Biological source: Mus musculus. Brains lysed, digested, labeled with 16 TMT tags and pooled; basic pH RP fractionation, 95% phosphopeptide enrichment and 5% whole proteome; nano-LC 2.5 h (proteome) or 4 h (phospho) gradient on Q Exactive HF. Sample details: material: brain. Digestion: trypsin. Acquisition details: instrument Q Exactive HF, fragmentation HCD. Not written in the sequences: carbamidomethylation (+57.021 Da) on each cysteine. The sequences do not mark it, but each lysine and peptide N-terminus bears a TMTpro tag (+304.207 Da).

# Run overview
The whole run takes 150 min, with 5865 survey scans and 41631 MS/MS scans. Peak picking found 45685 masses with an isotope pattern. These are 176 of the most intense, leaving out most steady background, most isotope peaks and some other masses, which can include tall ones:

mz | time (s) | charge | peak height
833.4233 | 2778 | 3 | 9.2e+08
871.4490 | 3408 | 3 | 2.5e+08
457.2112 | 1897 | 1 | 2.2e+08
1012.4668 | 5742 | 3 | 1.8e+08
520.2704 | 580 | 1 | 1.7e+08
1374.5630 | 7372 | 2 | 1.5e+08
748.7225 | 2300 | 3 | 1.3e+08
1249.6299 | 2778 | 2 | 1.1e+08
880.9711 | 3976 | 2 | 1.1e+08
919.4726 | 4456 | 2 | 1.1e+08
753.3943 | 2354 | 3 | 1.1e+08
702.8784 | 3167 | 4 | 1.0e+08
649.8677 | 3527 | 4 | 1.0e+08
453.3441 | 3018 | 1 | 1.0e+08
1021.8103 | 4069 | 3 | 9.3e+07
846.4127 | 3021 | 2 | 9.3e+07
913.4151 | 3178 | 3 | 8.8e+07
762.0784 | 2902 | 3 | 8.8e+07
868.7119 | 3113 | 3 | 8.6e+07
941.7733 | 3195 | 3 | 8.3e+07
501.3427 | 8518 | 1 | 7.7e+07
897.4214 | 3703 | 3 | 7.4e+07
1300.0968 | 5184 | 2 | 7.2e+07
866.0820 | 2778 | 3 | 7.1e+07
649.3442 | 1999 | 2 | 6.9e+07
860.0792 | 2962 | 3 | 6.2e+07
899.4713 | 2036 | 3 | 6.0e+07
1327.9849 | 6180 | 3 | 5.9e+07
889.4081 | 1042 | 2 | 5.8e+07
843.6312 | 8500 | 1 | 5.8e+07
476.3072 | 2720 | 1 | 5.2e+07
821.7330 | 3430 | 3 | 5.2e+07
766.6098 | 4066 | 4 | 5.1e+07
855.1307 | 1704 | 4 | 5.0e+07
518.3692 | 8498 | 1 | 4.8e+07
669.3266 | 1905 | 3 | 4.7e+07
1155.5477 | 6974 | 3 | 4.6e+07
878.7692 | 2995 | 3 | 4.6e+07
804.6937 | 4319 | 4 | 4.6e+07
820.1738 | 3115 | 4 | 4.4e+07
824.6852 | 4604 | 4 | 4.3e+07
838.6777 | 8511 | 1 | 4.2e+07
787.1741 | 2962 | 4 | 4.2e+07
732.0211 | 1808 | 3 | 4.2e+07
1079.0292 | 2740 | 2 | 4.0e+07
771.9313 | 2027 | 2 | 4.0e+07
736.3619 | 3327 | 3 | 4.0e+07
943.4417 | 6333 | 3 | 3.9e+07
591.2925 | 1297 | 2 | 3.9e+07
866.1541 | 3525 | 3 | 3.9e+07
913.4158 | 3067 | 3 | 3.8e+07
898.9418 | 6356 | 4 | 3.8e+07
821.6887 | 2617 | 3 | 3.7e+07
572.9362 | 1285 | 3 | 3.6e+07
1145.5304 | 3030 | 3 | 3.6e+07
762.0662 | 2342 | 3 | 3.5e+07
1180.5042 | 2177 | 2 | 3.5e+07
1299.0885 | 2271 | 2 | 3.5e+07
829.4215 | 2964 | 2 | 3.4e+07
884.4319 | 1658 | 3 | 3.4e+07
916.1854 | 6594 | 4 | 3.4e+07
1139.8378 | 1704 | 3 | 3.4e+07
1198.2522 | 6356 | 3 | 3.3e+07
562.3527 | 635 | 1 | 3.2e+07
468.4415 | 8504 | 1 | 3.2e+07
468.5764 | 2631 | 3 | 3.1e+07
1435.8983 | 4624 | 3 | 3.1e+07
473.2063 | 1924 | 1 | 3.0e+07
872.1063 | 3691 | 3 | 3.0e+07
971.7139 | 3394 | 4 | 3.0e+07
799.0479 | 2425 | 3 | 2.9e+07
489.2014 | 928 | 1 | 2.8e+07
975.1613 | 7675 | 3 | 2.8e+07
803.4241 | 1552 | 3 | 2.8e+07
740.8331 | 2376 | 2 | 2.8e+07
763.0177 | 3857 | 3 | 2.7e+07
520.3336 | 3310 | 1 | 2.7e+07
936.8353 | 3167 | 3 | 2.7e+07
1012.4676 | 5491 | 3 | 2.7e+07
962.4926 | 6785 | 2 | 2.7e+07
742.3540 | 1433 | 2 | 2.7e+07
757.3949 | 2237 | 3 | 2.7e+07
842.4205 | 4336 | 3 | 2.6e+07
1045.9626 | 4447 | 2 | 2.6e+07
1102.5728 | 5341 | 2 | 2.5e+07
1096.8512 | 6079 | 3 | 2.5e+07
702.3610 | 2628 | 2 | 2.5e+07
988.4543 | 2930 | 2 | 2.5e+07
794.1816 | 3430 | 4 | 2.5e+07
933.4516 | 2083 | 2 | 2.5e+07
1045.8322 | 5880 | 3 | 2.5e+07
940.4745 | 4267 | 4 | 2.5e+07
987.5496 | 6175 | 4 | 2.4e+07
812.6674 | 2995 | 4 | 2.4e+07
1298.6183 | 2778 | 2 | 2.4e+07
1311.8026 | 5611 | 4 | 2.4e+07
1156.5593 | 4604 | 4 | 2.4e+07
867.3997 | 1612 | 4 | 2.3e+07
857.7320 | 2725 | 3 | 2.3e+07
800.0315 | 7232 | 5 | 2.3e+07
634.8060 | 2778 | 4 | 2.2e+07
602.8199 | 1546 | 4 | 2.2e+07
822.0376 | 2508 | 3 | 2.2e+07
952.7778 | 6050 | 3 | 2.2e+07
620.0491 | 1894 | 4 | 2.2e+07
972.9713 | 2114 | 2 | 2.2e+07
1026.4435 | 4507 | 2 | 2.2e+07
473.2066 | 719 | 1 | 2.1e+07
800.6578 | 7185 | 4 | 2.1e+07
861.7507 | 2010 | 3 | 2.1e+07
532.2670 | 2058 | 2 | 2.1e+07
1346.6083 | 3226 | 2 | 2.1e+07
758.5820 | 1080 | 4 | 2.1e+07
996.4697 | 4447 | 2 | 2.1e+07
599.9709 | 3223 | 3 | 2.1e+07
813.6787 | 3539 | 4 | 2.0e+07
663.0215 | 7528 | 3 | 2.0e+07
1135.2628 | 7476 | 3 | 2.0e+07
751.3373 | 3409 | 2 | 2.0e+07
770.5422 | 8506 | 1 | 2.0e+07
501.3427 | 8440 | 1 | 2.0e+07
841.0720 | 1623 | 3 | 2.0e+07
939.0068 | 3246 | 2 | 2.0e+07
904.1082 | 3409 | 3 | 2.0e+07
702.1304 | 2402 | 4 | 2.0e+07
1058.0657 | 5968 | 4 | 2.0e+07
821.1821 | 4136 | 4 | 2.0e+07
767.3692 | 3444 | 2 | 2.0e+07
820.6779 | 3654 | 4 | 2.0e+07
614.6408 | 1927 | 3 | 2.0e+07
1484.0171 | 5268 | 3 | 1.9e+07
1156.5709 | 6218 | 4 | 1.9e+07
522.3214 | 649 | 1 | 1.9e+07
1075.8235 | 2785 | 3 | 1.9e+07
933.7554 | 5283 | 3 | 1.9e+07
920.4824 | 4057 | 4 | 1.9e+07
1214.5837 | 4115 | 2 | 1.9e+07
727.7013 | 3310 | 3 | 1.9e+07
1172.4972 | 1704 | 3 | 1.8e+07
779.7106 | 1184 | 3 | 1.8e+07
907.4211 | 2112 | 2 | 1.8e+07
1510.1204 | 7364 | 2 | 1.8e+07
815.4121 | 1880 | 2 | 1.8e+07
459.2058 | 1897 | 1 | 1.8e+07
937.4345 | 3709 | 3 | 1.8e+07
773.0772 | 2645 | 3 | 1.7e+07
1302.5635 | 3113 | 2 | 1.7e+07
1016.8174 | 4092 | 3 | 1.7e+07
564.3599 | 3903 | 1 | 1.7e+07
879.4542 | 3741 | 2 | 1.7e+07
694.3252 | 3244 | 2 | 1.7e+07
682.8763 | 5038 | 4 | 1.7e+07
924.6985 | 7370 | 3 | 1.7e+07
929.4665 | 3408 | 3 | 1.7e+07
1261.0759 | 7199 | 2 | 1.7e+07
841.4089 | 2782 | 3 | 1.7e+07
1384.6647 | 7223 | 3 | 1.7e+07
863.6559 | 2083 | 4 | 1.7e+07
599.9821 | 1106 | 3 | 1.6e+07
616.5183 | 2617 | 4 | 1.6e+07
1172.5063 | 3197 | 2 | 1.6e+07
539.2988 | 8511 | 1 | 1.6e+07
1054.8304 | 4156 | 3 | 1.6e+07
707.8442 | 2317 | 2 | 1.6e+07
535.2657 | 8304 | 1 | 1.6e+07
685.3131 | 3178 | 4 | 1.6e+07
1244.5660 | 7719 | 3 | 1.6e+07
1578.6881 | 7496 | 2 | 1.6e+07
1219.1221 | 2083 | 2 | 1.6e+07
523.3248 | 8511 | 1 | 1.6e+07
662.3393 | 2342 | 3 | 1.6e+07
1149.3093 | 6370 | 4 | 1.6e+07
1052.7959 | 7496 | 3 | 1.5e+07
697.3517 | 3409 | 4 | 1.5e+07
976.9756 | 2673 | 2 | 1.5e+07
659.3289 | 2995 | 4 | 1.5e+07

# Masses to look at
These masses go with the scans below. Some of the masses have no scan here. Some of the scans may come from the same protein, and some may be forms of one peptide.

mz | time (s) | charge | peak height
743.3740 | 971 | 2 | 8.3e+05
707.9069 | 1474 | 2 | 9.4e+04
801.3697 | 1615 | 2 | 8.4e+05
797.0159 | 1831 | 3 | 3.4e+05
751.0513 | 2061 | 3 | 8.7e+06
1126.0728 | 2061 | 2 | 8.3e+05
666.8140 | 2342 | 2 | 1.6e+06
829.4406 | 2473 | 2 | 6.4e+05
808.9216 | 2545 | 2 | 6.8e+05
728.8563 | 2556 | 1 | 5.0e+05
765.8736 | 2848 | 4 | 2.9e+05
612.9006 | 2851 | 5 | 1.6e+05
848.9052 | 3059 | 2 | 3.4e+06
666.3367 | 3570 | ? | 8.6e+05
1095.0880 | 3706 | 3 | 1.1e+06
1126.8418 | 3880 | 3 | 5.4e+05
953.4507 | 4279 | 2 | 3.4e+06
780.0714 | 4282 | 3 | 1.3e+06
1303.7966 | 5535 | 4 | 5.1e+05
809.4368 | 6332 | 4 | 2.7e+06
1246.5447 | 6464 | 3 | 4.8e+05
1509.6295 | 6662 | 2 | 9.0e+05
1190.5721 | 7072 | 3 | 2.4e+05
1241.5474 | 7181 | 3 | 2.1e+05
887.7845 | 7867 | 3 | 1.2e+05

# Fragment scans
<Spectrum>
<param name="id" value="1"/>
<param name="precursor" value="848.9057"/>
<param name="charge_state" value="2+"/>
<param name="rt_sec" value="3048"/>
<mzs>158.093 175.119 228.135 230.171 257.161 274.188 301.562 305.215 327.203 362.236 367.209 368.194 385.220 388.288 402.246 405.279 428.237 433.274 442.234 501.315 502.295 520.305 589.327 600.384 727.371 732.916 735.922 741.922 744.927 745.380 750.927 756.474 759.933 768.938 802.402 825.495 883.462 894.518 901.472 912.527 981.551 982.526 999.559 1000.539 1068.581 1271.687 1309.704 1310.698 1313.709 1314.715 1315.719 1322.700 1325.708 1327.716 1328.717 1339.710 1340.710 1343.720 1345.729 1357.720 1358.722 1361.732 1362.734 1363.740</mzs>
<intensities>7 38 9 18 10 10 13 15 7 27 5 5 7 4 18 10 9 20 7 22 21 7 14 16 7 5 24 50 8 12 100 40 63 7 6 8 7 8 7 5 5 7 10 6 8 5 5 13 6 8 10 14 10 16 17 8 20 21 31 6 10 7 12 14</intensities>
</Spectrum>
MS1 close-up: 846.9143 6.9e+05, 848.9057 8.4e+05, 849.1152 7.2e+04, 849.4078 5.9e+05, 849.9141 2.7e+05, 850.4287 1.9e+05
Candidate: GAS[Phospho]SSS[Phospho]GVVVQVR
Reliability: fair, 70%
Alternatives: GASS[Phospho]SS[Phospho]GVVVQVR [speculative, 20%]; GAS[Phospho]SS[Phospho]SGVVVQVR [speculative, 5%]
Identified fragments, taking the likeliest candidate: 158.093: y1-NH3+, 175.119: y1+, 257.161: y2-NH3+, 274.188: y2+, 305.215: intact tag, 327.203: int. VVQ, 362.236: b1+, 385.220: y3-NH3+, 402.246: y3+, 405.279: a2+, 433.274: b2+, 501.315: y4+, 502.295: b3-H3PO4+, 589.327: b4-H3PO4+, 600.384: y5+, 756.474: y7+, 825.495: y8-H3PO4+, 912.527: y9-H3PO4+, 999.559: y10-H3PO4+

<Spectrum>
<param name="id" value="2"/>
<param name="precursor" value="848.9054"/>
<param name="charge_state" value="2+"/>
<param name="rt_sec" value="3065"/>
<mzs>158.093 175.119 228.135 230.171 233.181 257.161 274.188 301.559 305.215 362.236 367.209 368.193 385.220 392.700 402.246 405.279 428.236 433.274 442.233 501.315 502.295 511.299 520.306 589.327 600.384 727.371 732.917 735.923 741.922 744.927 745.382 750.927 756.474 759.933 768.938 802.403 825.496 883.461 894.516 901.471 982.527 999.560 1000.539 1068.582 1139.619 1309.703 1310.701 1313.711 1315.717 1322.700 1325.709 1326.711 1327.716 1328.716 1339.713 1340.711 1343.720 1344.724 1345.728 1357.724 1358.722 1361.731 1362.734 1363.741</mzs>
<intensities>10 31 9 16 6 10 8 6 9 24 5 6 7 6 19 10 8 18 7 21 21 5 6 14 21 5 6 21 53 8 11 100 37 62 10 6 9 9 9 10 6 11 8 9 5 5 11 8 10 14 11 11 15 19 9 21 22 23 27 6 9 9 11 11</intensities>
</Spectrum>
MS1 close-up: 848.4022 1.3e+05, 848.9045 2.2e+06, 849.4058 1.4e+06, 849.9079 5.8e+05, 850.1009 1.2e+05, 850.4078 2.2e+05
Candidate: GAS[Phospho]SSS[Phospho]GVVVQVR
Reliability: fair, 70%
Alternatives: GASS[Phospho]SS[Phospho]GVVVQVR [speculative, 15%]; GASSS[Phospho]S[Phospho]GVVVQVR [speculative, 5%]
Identified fragments, taking the likeliest candidate: 158.093: y1-NH3+, 175.119: y1+, 257.161: y2-NH3+, 274.188: y2+, 305.215: intact tag, 362.236: b1+, 385.220: y3-NH3+, 402.246: y3+, 405.279: a2+, 433.274: b2+, 501.315: y4+, 502.295: b3-H3PO4+, 589.327: b4-H3PO4+, 600.384: y5+, 756.474: y7+, 825.496: y8-H3PO4+, 999.560: y10-H3PO4+

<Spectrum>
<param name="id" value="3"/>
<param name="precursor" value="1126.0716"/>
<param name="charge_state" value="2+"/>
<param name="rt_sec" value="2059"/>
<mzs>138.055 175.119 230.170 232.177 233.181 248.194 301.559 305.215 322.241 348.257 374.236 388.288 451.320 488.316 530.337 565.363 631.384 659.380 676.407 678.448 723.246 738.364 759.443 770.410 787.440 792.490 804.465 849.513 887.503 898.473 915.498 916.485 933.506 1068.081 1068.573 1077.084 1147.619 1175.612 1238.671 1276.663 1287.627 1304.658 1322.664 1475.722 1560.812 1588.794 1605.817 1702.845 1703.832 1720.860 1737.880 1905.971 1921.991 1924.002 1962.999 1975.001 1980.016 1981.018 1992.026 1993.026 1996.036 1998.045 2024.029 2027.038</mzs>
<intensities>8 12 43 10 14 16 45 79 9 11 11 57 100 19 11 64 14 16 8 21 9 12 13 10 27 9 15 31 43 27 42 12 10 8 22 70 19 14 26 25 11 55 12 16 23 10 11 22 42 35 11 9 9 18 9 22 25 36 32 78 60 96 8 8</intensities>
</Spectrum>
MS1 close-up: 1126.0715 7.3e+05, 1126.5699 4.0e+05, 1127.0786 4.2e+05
Candidate: S[Phospho]REQQPYEGNINK
Reliability: firm, 99%
Identified fragments: 305.215: intact tag, 451.320: y1+, 530.337: b2-H3PO4+, 565.363: y2+, 659.380: b3-H3PO4+, 678.448: y3+, 738.364: b10-H3PO4++, 787.440: b4-H3PO4+, 792.490: y4+, 849.513: y5+, 915.498: b5-H3PO4+, 1077.084: precursor-H3PO4++, 1175.612: b7-H3PO4+, 1238.671: y8+, 1304.658: b8-H3PO4+, 1475.722: b10-H3PO4+, 1588.794: b11-H3PO4+, 1605.817: y11-H2O+, 1702.845: b12-H3PO4+

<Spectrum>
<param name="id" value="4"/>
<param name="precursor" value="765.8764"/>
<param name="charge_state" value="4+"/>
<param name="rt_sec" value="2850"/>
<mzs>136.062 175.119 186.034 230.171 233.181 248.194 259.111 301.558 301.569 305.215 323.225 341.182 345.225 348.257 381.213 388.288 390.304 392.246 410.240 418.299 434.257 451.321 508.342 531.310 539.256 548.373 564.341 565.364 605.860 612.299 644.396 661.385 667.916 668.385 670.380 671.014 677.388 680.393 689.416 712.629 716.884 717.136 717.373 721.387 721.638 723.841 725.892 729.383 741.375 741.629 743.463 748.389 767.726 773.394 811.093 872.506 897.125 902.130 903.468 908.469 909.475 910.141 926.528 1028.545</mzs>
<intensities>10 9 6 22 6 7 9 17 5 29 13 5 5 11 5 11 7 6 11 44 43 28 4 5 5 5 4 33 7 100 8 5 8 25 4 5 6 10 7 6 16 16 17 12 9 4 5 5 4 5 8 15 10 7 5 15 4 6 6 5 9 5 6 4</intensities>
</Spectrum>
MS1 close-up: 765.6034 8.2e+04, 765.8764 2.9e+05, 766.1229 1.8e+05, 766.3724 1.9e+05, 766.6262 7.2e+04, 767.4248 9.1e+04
Candidate: EPIVEVRT[Phospho]EEERT[Phospho]PNHDGGK
Reliability: firm, 99%
Identified fragments: 305.215: intact tag, 434.257: b1+, 451.321: y1+, 508.342: y2+, 531.310: b2+, 564.341: b7++, 565.364: y3+, 605.860: b8-H3PO4++, 644.396: b3+, 670.380: b9-H3PO4++, 680.393: y4+, 741.375: precursor-H3PO4++++, 741.629: precursor-H3PO4++++ M+1, 743.463: b4+, 872.506: b5+, 1028.545: y7+

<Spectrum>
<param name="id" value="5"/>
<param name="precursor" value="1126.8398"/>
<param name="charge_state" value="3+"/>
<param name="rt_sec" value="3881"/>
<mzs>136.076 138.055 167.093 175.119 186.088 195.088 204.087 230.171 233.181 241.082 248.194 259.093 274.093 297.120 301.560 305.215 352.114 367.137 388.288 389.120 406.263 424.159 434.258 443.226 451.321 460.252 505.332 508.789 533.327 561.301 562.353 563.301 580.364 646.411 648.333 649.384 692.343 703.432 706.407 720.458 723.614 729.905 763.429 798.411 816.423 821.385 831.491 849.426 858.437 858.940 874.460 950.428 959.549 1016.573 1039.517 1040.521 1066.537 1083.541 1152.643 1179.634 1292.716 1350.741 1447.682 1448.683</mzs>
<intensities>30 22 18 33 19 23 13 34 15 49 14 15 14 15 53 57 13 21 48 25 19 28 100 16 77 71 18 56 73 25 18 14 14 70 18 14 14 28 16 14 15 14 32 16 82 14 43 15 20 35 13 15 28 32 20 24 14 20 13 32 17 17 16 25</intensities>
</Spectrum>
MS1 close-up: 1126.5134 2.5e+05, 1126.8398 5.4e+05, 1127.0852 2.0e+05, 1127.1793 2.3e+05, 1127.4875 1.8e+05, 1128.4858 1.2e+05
Candidate: EVLGQQGYIGHGGDPSS[Phospho]EPT[Phospho]SPASTPSTR with an M+2 precursor
Reliability: speculative, 30%
Alternatives: EVLGQQGYIGHGGDPS[Phospho]SEPT[Phospho]SPASTPSTR with an M+2 precursor [speculative, 25%]; EVLGQQGYIGHGGDPSS[Phospho]EPTS[Phospho]PASTPSTR with an M+2 precursor [speculative, 20%]; EVLGQQGYIGHGGDPS[Phospho]SEPTS[Phospho]PASTPSTR with an M+2 precursor [speculative, 15%]
Identified fragments, taking the likeliest candidate: 136.076: Y immonium, 167.093: int. GH-CO, 175.119: y1+, 186.088: int. GQ, 195.088: int. GH, 305.215: intact tag, 367.137: int. HGGD, 406.263: a1+, 434.258: b1+, 443.226: y4-NH3+, 460.252: y4+, 505.332: a2+, 533.327: b2+, 561.301: y5+, 646.411: b3+, 648.333: y6+, 703.432: b4+, 798.411: y8-H2O+, 816.423: y8+, 831.491: b5+, 849.426: b14-H2O++, 858.437: b14++, 858.940: b14++ M+1, 959.549: b6+, 1016.573: b7+, 1083.541: y11-H3PO4+, 1179.634: b8+, 1292.716: b9+

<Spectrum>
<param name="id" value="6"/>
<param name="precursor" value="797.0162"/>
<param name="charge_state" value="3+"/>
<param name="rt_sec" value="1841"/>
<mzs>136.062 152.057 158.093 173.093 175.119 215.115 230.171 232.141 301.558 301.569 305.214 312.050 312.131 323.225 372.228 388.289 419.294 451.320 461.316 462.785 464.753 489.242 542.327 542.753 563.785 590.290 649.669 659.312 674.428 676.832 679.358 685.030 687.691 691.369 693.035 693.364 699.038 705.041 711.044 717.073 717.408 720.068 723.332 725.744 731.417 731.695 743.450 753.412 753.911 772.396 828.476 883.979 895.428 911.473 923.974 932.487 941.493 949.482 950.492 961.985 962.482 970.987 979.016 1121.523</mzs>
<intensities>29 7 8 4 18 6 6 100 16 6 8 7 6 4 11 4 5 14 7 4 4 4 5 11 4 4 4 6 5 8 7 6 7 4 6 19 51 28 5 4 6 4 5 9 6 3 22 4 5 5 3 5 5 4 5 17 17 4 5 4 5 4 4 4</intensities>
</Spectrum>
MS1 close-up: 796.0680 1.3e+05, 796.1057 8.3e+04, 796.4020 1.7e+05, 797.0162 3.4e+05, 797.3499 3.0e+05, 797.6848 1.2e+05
Candidate: RVNS[Phospho]PES[Phospho]ERLS[Phospho]TAADGR
Reliability: fair, 70%
Identified fragments: 158.093: y1-NH3+, 175.119: y1+, 215.115: y2-NH3+, 232.141: y2+, 305.214: intact tag, 372.228: b4-H3PO4++, 461.316: b1+, 464.753: y9-H3PO4++, 489.242: y5+, 590.290: y6+, 659.312: y7-H3PO4+, 674.428: b3+, 743.450: b4-H3PO4+, 772.396: y8-H3PO4+

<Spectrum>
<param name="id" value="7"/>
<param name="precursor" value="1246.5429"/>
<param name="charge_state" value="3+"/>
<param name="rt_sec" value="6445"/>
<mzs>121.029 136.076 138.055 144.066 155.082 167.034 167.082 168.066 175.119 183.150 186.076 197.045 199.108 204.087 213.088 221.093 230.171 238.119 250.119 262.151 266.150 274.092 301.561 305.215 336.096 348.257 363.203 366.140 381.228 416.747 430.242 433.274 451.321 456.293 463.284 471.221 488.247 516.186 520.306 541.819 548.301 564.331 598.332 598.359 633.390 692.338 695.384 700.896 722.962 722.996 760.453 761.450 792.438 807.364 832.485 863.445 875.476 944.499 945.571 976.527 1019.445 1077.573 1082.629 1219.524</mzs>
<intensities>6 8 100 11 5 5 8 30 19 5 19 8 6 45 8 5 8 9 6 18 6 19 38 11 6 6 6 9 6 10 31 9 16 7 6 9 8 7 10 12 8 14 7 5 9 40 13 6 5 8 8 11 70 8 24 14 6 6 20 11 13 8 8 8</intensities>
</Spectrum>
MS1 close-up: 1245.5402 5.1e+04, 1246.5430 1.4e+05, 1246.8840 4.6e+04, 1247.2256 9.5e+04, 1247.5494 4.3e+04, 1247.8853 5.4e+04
Candidate: SQLQALHIGM[Oxidation]DS[Phospho]SSIGS[Phospho]GPGDAEPDDGFPESR
Reliability: speculative, 20%
Alternatives: SQLQALHIGM[Oxidation]DS[Phospho]S[Phospho]SIGSGPGDAEPDDGFPESR [speculative, 15%]; SQLQALHIGM[Oxidation]DSS[Phospho]SIGS[Phospho]GPGDAEPDDGFPESR [speculative, 15%]; SQLQALHIGM[Oxidation]DS[Phospho]SS[Phospho]IGSGPGDAEPDDGFPESR [speculative, 15%]
Identified fragments, taking the likeliest candidate: 175.119: y1+, 262.151: y2+, 305.215: intact tag, 471.221: y4-NH3+, 488.247: y4+, 520.306: b2+, 541.819: b7++, 598.359: b8++, 633.390: b3+, 692.338: y6+, 761.450: b4+, 807.364: y7+, 832.485: b5+, 945.571: b6+, 1019.445: y9+, 1082.629: b7+, 1219.524: y11+

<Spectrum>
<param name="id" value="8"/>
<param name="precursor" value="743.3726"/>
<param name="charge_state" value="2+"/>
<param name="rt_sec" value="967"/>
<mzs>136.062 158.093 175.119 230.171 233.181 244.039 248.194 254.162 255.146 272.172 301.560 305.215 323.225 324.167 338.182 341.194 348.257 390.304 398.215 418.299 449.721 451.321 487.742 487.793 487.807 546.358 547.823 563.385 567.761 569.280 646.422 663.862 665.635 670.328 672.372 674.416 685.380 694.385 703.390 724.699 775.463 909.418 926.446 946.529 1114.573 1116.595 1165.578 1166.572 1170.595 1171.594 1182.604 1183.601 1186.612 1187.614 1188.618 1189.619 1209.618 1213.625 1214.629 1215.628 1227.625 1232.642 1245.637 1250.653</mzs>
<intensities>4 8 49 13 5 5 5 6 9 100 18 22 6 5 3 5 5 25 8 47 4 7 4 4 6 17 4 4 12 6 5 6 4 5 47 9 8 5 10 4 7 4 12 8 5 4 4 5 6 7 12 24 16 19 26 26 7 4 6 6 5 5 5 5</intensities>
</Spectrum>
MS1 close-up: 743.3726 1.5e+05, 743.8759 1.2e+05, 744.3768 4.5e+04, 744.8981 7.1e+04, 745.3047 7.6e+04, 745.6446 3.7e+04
Candidate: IQQTGNTS[Phospho]PR
Reliability: firm, 99%
Identified fragments: 158.093: y1-NH3+, 175.119: y1+, 254.162: y2-H2O+, 255.146: y2-NH3+, 272.172: y2+, 305.215: intact tag, 341.194: y3-H3PO4+, 390.304: a1+, 418.299: b1+, 546.358: b2+, 646.422: a3+, 674.416: b3+, 694.385: precursor-H3PO4++, 775.463: b4+, 946.529: b6+, 1116.595: b8-H3PO4+

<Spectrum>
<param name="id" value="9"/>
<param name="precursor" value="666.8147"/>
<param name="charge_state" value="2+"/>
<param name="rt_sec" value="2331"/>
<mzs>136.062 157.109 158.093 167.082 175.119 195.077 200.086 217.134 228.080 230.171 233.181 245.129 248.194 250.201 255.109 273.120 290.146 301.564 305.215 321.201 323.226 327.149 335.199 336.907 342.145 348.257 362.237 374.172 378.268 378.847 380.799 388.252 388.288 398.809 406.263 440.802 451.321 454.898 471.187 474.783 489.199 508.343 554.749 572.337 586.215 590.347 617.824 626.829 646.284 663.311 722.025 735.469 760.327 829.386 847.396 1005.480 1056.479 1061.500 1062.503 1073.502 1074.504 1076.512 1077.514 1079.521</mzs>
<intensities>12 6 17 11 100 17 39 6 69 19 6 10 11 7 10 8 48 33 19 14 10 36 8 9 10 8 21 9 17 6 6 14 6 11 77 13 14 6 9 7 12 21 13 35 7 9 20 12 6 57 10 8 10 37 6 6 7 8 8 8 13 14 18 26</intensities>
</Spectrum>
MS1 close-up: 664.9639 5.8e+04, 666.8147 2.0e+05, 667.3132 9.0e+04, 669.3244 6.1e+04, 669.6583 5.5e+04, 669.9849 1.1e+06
Candidate: TPS[Phospho]PFEDR
Reliability: firm, 98%
Identified fragments: 157.109: y1-H2O+, 158.093: y1-NH3+, 175.119: y1+, 273.120: y2-NH3+, 290.146: y2+, 305.215: intact tag, 374.172: int. PFE, 378.268: a1+, 406.263: b1+, 489.199: int. PFED, 572.337: b3-H3PO4+, 617.824: precursor-H3PO4++, 646.284: y5-NH3+, 663.311: y5+, 829.386: y7-H3PO4+

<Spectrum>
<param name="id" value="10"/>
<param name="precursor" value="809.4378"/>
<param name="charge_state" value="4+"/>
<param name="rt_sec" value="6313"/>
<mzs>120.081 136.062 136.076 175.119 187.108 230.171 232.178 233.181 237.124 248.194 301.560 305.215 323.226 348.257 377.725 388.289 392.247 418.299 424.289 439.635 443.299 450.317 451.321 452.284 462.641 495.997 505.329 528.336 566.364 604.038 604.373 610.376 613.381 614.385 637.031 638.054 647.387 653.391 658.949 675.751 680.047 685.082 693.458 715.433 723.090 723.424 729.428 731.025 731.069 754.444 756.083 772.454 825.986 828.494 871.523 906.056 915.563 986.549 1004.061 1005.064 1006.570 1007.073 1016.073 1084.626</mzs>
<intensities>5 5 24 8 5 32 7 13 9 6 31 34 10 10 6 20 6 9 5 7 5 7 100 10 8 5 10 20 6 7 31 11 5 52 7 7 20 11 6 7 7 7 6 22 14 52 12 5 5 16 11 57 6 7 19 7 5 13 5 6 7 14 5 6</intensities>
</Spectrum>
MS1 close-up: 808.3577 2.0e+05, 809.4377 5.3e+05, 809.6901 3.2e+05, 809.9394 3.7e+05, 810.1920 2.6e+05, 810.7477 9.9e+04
Candidate: FKKS[Phospho]QS[Phospho]IDEIDVGTYK
Reliability: firm, 99%
Identified fragments: 120.081: F immonium, 136.076: Y immonium, 305.215: intact tag, 377.725: y4-H2O++, 424.289: a1+, 439.635: b3+++, 451.321: y1+, 452.284: b1+, 614.385: y2+, 658.949: b3++, 693.458: b4-H3PO4++, 715.433: y3+, 754.444: y4-H2O+, 772.454: y4+, 871.523: y5+, 986.549: y6+

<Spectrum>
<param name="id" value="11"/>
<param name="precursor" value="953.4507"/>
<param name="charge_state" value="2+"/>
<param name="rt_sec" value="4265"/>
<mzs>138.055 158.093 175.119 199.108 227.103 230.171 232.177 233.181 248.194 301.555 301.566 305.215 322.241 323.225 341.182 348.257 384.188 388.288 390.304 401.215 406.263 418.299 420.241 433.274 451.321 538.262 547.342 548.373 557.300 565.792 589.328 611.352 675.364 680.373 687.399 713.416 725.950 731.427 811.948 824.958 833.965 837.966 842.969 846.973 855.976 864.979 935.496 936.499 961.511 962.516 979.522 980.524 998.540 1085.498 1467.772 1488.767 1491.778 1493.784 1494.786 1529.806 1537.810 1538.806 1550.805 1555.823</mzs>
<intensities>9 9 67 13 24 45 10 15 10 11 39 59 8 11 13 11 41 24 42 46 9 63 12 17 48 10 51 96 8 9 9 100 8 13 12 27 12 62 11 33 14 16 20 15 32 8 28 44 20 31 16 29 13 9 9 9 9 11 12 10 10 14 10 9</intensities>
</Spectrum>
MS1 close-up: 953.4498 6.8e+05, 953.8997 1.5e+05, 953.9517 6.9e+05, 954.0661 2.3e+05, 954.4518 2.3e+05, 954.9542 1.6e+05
Candidate: LETT[Phospho]PTTS[Phospho]PLPER
Reliability: good, 85%
Alternatives: LET[Phospho]TPTTS[Phospho]PLPER [speculative, 10%]
Identified fragments, taking the likeliest candidate: 158.093: y1-NH3+, 175.119: y1+, 305.215: intact tag, 384.188: y3-NH3+, 390.304: a1+, 401.215: y3+, 418.299: b1+, 547.342: b2+, 611.352: y5+, 680.373: y6-H3PO4+, 731.427: b4-H3PO4+, 979.522: y9-H3PO4+

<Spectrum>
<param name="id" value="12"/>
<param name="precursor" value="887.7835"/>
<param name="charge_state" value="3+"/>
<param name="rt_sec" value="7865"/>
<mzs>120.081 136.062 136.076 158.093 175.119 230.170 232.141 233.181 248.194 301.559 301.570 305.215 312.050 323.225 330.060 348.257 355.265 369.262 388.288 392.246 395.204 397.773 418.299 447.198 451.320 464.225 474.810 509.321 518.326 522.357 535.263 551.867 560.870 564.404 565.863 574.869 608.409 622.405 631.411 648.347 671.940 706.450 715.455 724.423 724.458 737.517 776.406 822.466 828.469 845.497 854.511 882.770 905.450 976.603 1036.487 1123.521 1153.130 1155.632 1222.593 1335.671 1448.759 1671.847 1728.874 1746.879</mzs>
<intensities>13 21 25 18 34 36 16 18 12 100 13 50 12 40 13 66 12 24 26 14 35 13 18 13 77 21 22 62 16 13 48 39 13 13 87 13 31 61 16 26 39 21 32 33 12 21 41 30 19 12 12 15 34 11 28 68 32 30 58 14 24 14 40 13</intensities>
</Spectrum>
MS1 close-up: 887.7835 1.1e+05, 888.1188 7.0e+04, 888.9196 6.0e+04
Candidate: KGPGS[Phospho]LLVSMEQLAS[Phospho]YGR
Reliability: firm, 99%
Identified fragments: 136.076: Y immonium, 158.093: y1-NH3+, 175.119: y1+, 232.141: y2+, 305.215: intact tag, 369.262: b1++, 395.204: y3+, 397.773: b2++, 464.225: y4-H3PO4+, 474.810: b4++, 509.321: b5-H3PO4++, 535.263: y5-H3PO4+, 565.863: b6-H3PO4++, 622.405: b7-H3PO4++, 648.347: y6-H3PO4+, 671.940: b8-H3PO4++, 715.455: b9-H3PO4++, 737.517: b1+, 776.406: y7-H3PO4+, 845.497: b11-H3PO4++, 905.450: y8-H3PO4+, 1036.487: y9-H3PO4+, 1123.521: y10-H3PO4+, 1222.593: y11-H3PO4+, 1335.671: y12-H3PO4+, 1448.759: y13-H3PO4+

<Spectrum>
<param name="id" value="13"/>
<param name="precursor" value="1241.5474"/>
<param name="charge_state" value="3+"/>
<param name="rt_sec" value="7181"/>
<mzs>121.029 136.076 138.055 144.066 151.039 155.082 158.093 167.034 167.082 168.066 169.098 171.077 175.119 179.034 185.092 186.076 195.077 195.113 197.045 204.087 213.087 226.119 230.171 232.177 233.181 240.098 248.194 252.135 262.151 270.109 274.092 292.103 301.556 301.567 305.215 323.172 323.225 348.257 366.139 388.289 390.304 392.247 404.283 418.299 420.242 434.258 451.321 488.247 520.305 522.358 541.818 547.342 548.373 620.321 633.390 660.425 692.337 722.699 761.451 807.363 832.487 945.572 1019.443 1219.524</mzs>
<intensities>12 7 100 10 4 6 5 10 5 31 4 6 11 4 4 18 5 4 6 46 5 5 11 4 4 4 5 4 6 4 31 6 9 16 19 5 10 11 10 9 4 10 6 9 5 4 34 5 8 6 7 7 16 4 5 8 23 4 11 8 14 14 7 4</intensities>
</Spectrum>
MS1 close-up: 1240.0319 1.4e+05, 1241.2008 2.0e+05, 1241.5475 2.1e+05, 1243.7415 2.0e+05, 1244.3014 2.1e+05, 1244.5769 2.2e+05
Candidate: SQLQALHIGMDS[Phospho]SSIGS[Phospho]GPGDAEPDDGFPESR with an M+1 precursor
Reliability: speculative, 20%
Alternatives: SQLQALHIGMDSSS[Phospho]IGS[Phospho]GPGDAEPDDGFPESR with an M+1 precursor [speculative, 15%]; SQLQALHIGMDSS[Phospho]SIGS[Phospho]GPGDAEPDDGFPESR with an M+1 precursor [speculative, 15%]; SQLQALHIGMDS[Phospho]SS[Phospho]IGSGPGDAEPDDGFPESR with an M+1 precursor [speculative, 10%]
Identified fragments, taking the likeliest candidate: 158.093: y1-NH3+, 175.119: y1+, 262.151: y2+, 305.215: intact tag, 392.247: b1+, 488.247: y4+, 520.305: b2+, 541.818: b7++, 633.390: b3+, 692.337: y6+, 761.451: b4+, 807.363: y7+, 832.487: b5+, 945.572: b6+, 1019.443: y9+, 1219.524: y11+

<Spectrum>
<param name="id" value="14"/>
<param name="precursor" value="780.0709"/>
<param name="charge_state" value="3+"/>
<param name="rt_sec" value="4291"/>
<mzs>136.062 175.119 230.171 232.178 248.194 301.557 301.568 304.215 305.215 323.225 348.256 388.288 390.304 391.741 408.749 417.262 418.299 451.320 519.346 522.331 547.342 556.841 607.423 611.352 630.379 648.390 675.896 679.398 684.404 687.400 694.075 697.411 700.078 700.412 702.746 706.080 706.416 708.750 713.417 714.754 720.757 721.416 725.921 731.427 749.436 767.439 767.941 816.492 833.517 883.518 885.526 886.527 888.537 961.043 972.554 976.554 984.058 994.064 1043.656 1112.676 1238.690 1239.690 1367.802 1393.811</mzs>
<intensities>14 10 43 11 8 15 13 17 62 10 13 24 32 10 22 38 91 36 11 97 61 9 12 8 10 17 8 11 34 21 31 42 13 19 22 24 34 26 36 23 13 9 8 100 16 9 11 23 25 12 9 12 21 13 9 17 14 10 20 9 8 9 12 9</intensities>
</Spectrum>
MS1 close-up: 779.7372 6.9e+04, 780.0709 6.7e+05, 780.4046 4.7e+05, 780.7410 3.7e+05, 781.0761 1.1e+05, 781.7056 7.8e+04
Against scan 11, the neutral mass is about 432.30 Da heavier. The peaks in common include that scan's b1+ and b2+. Shifted by that mass: that scan's y1+ to 607.423 (y2+ here), y3+ to 833.517 (y4+ here), y5+ to 1043.656 (y6+ here).
Candidate: LETT[Phospho]PTTS[Phospho]PLPERK
Reliability: fair, 70%
Alternatives: LETTPTT[Phospho]S[Phospho]PLPERK [speculative, 20%]; LETTPT[Phospho]TS[Phospho]PLPERK [speculative, 10%]
Identified fragments, taking the likeliest candidate: 304.215: y2++, 305.215: intact tag, 390.304: a1+, 408.749: y4-NH3++, 417.262: y4++, 418.299: b1+, 451.320: y1+, 519.346: a2+, 522.331: y6++, 547.342: b2+, 556.841: y7-H3PO4++, 607.423: y2+, 630.379: b3-H2O+, 648.390: b3+, 706.416: y10-H3PO4++, 731.427: b4-H3PO4+, 816.492: y4-NH3+, 833.517: y4+, 1043.656: y6+, 1112.676: y7-H3PO4+

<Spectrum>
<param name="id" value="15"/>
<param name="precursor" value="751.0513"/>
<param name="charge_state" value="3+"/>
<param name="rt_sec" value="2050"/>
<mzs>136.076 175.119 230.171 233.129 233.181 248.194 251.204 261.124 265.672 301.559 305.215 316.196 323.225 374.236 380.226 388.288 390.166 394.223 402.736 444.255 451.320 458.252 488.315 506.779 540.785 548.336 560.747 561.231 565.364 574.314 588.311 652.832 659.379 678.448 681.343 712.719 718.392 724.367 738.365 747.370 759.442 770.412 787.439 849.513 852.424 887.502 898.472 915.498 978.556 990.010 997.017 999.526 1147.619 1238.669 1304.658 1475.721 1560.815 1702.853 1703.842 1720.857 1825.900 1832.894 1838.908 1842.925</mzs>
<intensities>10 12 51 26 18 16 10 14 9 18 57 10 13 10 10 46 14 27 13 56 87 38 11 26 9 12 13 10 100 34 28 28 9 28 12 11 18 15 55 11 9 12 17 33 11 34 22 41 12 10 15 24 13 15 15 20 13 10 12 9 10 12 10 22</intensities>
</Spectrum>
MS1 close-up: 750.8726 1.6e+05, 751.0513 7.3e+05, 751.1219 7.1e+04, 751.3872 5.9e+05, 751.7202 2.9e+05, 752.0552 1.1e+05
Same neutral mass as scan 3, in a different charge state and at about the same time. The peaks in common include that scan's y1+, y2+, y3+, y5+ and y8+.
Candidate: S[Phospho]REQQPYEGNINK
Reliability: firm, 99%
Identified fragments: 136.076: Y immonium, 233.129: int. PY-CO, 261.124: int. PY, 265.672: b2-H3PO4++, 305.215: intact tag, 390.166: int. PYE, 394.223: b4-H3PO4++, 451.320: y1+, 458.252: b5-H3PO4++, 506.779: b6-H3PO4++, 548.336: y2-NH3+, 561.231: int. PYEGN, 565.364: y2+, 588.311: b7-H3PO4++, 652.832: b8-H3PO4++, 659.379: b3-H3PO4+, 678.448: y3+, 681.343: b9-H3PO4++, 718.392: precursor-H3PO4+++, 738.365: b10-H3PO4++, 787.439: b4-H3PO4+, 849.513: y5+, 915.498: b5-H3PO4+, 978.556: y6+, 1238.669: y8+, 1304.658: b8-H3PO4+, 1475.721: b10-H3PO4+, 1702.853: b12-H3PO4+, 1703.842: b12-H3PO4+ M+1

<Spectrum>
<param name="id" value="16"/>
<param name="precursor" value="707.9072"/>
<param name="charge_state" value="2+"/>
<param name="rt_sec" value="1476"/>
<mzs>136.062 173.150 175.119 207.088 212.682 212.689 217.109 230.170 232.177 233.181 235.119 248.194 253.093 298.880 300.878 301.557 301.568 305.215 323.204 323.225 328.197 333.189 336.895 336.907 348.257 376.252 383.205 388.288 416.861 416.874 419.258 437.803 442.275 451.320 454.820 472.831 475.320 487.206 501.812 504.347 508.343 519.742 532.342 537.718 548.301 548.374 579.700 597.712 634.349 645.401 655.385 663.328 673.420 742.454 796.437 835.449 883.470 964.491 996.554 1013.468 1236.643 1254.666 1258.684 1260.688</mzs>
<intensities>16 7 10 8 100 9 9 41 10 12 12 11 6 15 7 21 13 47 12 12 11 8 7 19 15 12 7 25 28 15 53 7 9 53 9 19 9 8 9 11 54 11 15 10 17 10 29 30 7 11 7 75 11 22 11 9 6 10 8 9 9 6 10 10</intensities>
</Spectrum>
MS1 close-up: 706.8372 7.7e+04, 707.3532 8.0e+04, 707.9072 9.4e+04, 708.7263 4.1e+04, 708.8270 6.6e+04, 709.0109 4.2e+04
Candidate: NISSEEK
Reliability: firm, 99%
Identified fragments: 305.215: intact tag, 419.258: b1+, 451.320: y1+, 504.347: a2+, 532.342: b2+, 796.437: y4+, 835.449: b5+, 883.470: y5+, 964.491: b6+, 996.554: y6+

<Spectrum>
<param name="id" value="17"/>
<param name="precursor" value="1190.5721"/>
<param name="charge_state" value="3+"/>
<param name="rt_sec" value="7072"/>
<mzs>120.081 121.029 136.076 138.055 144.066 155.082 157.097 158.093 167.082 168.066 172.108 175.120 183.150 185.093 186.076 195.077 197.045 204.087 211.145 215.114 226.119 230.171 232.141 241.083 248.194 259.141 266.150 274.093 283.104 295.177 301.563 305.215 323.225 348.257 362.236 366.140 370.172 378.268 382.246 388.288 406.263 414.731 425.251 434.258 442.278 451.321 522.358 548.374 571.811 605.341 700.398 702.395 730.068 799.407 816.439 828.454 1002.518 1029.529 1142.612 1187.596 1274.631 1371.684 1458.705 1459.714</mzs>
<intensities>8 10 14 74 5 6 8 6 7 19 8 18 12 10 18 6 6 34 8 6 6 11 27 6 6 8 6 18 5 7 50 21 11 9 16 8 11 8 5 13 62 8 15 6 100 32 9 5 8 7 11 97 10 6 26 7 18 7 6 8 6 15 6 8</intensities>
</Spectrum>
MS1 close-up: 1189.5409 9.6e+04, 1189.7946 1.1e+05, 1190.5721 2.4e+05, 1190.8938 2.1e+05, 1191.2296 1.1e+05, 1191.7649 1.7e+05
Candidate: TPS[Phospho]QQSNILDNGQEDVSPSGQWNPYPLGR with an M+1 precursor
Reliability: tentative, 60%
Alternatives: TPS[Phospho]QQSNILDN[Deamidated]GQEDVSPSGQWNPYPLGR [speculative, 20%]; TPSQQS[Phospho]NILDNGQEDVSPSGQWNPYPLGR with an M+1 precursor [speculative, 5%]
Identified fragments, taking the likeliest candidate: 136.076: Y immonium, 157.097: int. SP-CO, 158.093: y1-NH3+, 167.082: int. SP-H2O, 175.120: y1+, 183.150: int. PL-CO, 185.093: int. SP, 211.145: int. PL, 215.114: y2-NH3+, 232.141: y2+, 305.215: intact tag, 370.172: int. PSGQ, 378.268: a1+, 406.263: b1+, 425.251: y4-NH3+, 442.278: y4+, 605.341: y5+, 700.398: b4-H3PO4+, 702.395: y6+, 799.407: y7-NH3+, 816.439: y7+, 828.454: b5-H3PO4+, 1002.518: y8+, 1029.529: b7-H3PO4+, 1142.612: b8-H3PO4+, 1187.596: y10+, 1274.631: y11+, 1371.684: y12+, 1458.705: y13+, 1459.714: y13+ M+1

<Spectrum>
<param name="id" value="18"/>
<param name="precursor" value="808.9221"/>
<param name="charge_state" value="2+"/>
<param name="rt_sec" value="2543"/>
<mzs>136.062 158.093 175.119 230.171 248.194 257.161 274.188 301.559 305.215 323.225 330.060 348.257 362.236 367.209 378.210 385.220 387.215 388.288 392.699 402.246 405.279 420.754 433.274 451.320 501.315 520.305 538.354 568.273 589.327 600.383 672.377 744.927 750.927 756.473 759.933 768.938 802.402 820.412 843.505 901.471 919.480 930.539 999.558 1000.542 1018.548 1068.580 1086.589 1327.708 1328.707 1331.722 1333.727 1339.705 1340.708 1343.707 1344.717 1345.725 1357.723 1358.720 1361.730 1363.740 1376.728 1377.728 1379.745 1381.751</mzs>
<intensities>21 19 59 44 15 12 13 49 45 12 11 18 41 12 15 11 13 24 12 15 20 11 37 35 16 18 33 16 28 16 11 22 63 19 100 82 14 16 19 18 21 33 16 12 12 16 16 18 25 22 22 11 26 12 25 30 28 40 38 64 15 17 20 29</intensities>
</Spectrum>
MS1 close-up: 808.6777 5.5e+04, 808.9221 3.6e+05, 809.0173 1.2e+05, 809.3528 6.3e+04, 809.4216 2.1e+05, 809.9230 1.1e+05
Candidate: GASS[Phospho]SSGVVVQVR
Reliability: good, 95%
Identified fragments: 158.093: y1-NH3+, 175.119: y1+, 257.161: y2-NH3+, 274.188: y2+, 305.215: intact tag, 362.236: b1+, 385.220: y3-NH3+, 402.246: y3+, 405.279: a2+, 433.274: b2+, 501.315: y4+, 520.305: b3+, 589.327: b4-H3PO4+, 600.383: y5+, 756.473: y7+, 759.933: precursor-H3PO4++, 820.412: b7-H3PO4+, 843.505: y8+, 919.480: b8-H3PO4+, 930.539: y9+, 999.558: y10-H3PO4+, 1018.548: b9-H3PO4+, 1086.589: y11-H3PO4+

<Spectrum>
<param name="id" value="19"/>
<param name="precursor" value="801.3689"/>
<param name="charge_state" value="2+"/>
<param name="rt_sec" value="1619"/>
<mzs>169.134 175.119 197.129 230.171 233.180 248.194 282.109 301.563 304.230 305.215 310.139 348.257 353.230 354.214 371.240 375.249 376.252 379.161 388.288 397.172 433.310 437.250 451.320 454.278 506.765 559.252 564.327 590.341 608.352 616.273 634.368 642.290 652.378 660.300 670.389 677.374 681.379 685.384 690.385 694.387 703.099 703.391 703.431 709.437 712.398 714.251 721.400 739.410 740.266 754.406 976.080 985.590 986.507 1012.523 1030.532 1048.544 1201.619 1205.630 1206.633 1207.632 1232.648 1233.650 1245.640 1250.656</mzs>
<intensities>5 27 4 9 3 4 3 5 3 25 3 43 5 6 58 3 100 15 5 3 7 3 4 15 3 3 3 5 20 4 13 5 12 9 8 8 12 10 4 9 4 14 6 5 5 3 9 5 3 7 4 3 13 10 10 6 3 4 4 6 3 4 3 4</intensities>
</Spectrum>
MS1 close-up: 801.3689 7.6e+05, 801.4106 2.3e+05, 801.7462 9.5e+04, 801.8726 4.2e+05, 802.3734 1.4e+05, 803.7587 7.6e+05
Candidate: APPDS[Phospho]PTT[Phospho]PVR
Reliability: firm, 98%
Identified fragments: 169.134: int. PV-CO, 175.119: y1+, 197.129: int. PV, 305.215: intact tag, 310.139: int. PPD, 348.257: a1+, 353.230: y3-H2O+, 354.214: y3-NH3+, 371.240: y3+, 376.252: b1+, 454.278: y4-H3PO4+, 652.378: y6-H3PO4+, 685.384: b4+, 754.406: b5-H3PO4+

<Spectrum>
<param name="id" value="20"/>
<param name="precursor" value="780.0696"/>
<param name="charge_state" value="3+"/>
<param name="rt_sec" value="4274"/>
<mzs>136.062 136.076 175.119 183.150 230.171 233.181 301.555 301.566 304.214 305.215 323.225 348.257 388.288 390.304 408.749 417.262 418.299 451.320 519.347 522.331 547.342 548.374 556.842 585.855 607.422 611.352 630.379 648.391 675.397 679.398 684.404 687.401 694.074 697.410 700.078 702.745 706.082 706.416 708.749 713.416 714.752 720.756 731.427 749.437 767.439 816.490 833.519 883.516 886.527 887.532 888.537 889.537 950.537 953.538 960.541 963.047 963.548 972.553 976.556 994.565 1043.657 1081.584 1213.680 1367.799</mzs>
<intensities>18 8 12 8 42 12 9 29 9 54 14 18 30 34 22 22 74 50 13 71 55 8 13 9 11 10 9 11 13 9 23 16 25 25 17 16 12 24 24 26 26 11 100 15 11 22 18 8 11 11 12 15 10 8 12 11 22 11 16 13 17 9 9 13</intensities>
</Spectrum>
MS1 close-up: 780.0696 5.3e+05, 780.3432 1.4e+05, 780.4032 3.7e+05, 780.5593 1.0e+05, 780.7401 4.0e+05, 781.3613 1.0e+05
Against scan 11, this peptide measures about 432.30 Da heavier. The peaks in common include scan 11's b1+ and b2+. Shifted by that mass: scan 11's y1+ to 607.422 (y2+ here), y3+ to 833.519 (y4+ here), y5+ to 1043.657 (y6+ here).
Candidate: LETT[Phospho]PTTS[Phospho]PLPERK
Reliability: fair, 70%
Alternatives: LETTPTT[Phospho]S[Phospho]PLPERK [speculative, 15%]; LETTPT[Phospho]TS[Phospho]PLPERK [speculative, 10%]
Identified fragments, taking the likeliest candidate: 304.214: y2++, 305.215: intact tag, 390.304: a1+, 408.749: y4-NH3++, 417.262: y4++, 418.299: b1+, 451.320: y1+, 519.347: a2+, 522.331: y6++, 547.342: b2+, 556.842: y7-H3PO4++, 607.422: y2+, 630.379: b3-H2O+, 648.391: b3+, 706.416: y10-H3PO4++, 731.427: b4-H3PO4+, 816.490: y4-NH3+, 833.519: y4+, 1043.657: y6+

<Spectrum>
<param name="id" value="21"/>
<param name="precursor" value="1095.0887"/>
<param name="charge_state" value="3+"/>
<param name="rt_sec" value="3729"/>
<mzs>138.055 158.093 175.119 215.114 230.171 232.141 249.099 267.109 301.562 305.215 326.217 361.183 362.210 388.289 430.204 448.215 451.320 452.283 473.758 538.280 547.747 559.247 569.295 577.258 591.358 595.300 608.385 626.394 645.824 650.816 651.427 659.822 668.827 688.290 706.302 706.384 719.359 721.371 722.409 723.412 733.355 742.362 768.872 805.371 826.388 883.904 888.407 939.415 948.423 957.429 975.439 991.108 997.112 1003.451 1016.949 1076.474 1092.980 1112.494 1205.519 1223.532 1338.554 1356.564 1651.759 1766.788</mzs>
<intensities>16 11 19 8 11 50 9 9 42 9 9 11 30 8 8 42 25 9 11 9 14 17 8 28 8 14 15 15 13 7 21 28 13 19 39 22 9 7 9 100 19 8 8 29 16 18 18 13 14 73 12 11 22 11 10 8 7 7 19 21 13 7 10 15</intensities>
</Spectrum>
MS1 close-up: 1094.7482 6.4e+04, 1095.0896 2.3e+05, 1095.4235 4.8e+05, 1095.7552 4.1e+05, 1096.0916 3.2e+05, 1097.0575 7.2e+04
Candidate: not identified

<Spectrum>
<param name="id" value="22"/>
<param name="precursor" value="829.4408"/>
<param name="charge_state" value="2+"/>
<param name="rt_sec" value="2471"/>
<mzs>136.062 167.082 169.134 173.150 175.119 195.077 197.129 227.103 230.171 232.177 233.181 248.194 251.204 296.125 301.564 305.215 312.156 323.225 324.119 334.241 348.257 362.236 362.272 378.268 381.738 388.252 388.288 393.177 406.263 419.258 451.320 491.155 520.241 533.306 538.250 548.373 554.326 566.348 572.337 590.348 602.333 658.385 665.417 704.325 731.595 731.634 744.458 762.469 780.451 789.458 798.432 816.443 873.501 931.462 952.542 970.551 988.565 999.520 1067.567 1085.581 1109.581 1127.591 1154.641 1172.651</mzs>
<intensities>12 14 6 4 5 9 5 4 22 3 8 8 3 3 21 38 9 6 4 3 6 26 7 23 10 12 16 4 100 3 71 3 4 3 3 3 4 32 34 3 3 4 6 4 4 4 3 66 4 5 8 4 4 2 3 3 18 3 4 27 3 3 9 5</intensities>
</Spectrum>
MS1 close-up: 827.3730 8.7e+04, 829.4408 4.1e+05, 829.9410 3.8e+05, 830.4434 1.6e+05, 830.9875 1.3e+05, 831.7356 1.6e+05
Candidate: TPS[Phospho]PEPVDK
Reliability: firm, 98%
Identified fragments: 169.134: int. PV-CO, 197.129: int. PV, 227.103: int. PE, 305.215: intact tag, 312.156: int. PVD, 378.268: a1+, 381.738: y4++, 406.263: b1+, 451.320: y1+, 491.155: int. PS[Phospho]PE, 538.250: int. PEPVD, 566.348: y2+, 572.337: b3-H3PO4+, 665.417: y3+, 744.458: y4-H2O+, 762.469: y4+, 780.451: precursor-H3PO4++, 798.432: b5-H3PO4+, 873.501: y5-H2O+, 970.551: y6-H2O+, 988.565: y6+, 1109.581: b8-H3PO4+, 1154.641: y8-H3PO4+

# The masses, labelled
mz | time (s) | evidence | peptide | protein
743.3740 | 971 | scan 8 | IQQTGNTS[Phospho]PR | Csnk1e
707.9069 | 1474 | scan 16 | NISSEEK | Ncam1
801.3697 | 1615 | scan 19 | APPDS[Phospho]PTT[Phospho]PVR | Ttbk1
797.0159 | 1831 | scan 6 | RVNS[Phospho]PES[Phospho]ERLS[Phospho]TAADGR (uncertain) | Ttbk1, if the peptide is right
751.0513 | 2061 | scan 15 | S[Phospho]REQQPYEGNINK | Lrrc7
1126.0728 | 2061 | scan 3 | S[Phospho]REQQPYEGNINK | Lrrc7
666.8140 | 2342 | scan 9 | TPS[Phospho]PFEDR | Lrrc7
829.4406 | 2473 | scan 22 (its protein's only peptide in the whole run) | TPS[Phospho]PEPVDK | Nisch (rests on one peptide)
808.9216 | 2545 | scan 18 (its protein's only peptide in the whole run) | GASS[Phospho]SSGVVVQVR | Stum (rests on one peptide)
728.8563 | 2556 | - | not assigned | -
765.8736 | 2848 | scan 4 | EPIVEVRT[Phospho]EEERT[Phospho]PNHDGGK | Ncam1
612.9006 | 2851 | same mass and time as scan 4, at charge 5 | EPIVEVRT[Phospho]EEERT[Phospho]PNHDGGK | Ncam1
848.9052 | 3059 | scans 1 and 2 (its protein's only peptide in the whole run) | GAS[Phospho]SSS[Phospho]GVVVQVR (site uncertain) | Stum (rests on one peptide)
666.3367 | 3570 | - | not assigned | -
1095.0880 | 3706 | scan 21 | not assigned | -
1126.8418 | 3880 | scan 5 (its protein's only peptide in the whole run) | EVLGQQGYIGHGGDPSS[Phospho]EPT[Phospho]SPASTPSTR with an M+2 precursor (site uncertain) | Trim46 (rests on one peptide)
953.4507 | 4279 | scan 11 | LETT[Phospho]PTTS[Phospho]PLPER (site uncertain) | Lrrc7
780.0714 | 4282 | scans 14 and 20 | LETT[Phospho]PTTS[Phospho]PLPERK (site uncertain) | Lrrc7
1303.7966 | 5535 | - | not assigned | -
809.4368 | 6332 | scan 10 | FKKS[Phospho]QS[Phospho]IDEIDVGTYK | Lrrc7
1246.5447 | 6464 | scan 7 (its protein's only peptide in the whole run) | SQLQALHIGM[Oxidation]DS[Phospho]SSIGS[Phospho]GPGDAEPDDGFPESR (only a guess) | Rock2, if the peptide is right (rests on one peptide)
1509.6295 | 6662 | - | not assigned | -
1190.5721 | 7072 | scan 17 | TPS[Phospho]QQSNILDNGQEDVSPSGQWNPYPLGR with an M+1 precursor (modification uncertain) | Lrrc7
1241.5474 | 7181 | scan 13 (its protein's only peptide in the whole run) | SQLQALHIGMDS[Phospho]SSIGS[Phospho]GPGDAEPDDGFPESR with an M+1 precursor (only a guess) | Rock2, if the peptide is right (rests on one peptide)
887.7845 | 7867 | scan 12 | KGPGS[Phospho]LLVSMEQLAS[Phospho]YGR | Scn8a

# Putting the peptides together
- Scans 3, 9, 10, 11, 14, 15, 17 and 20: 6 peptides of Leucine-rich repeat-containing protein 7 (Lrrc7, Q80TE7). These scans cover residues 848-855, 862-875, 944-959, 1286-1314 and 1343-1355 of its 1490 residues.
- Scans 4 and 16: 2 peptides of Neural cell adhesion molecule 1 (Ncam1, P13595). These scans cover residues 348-354 and 776-795 of its 1115 residues.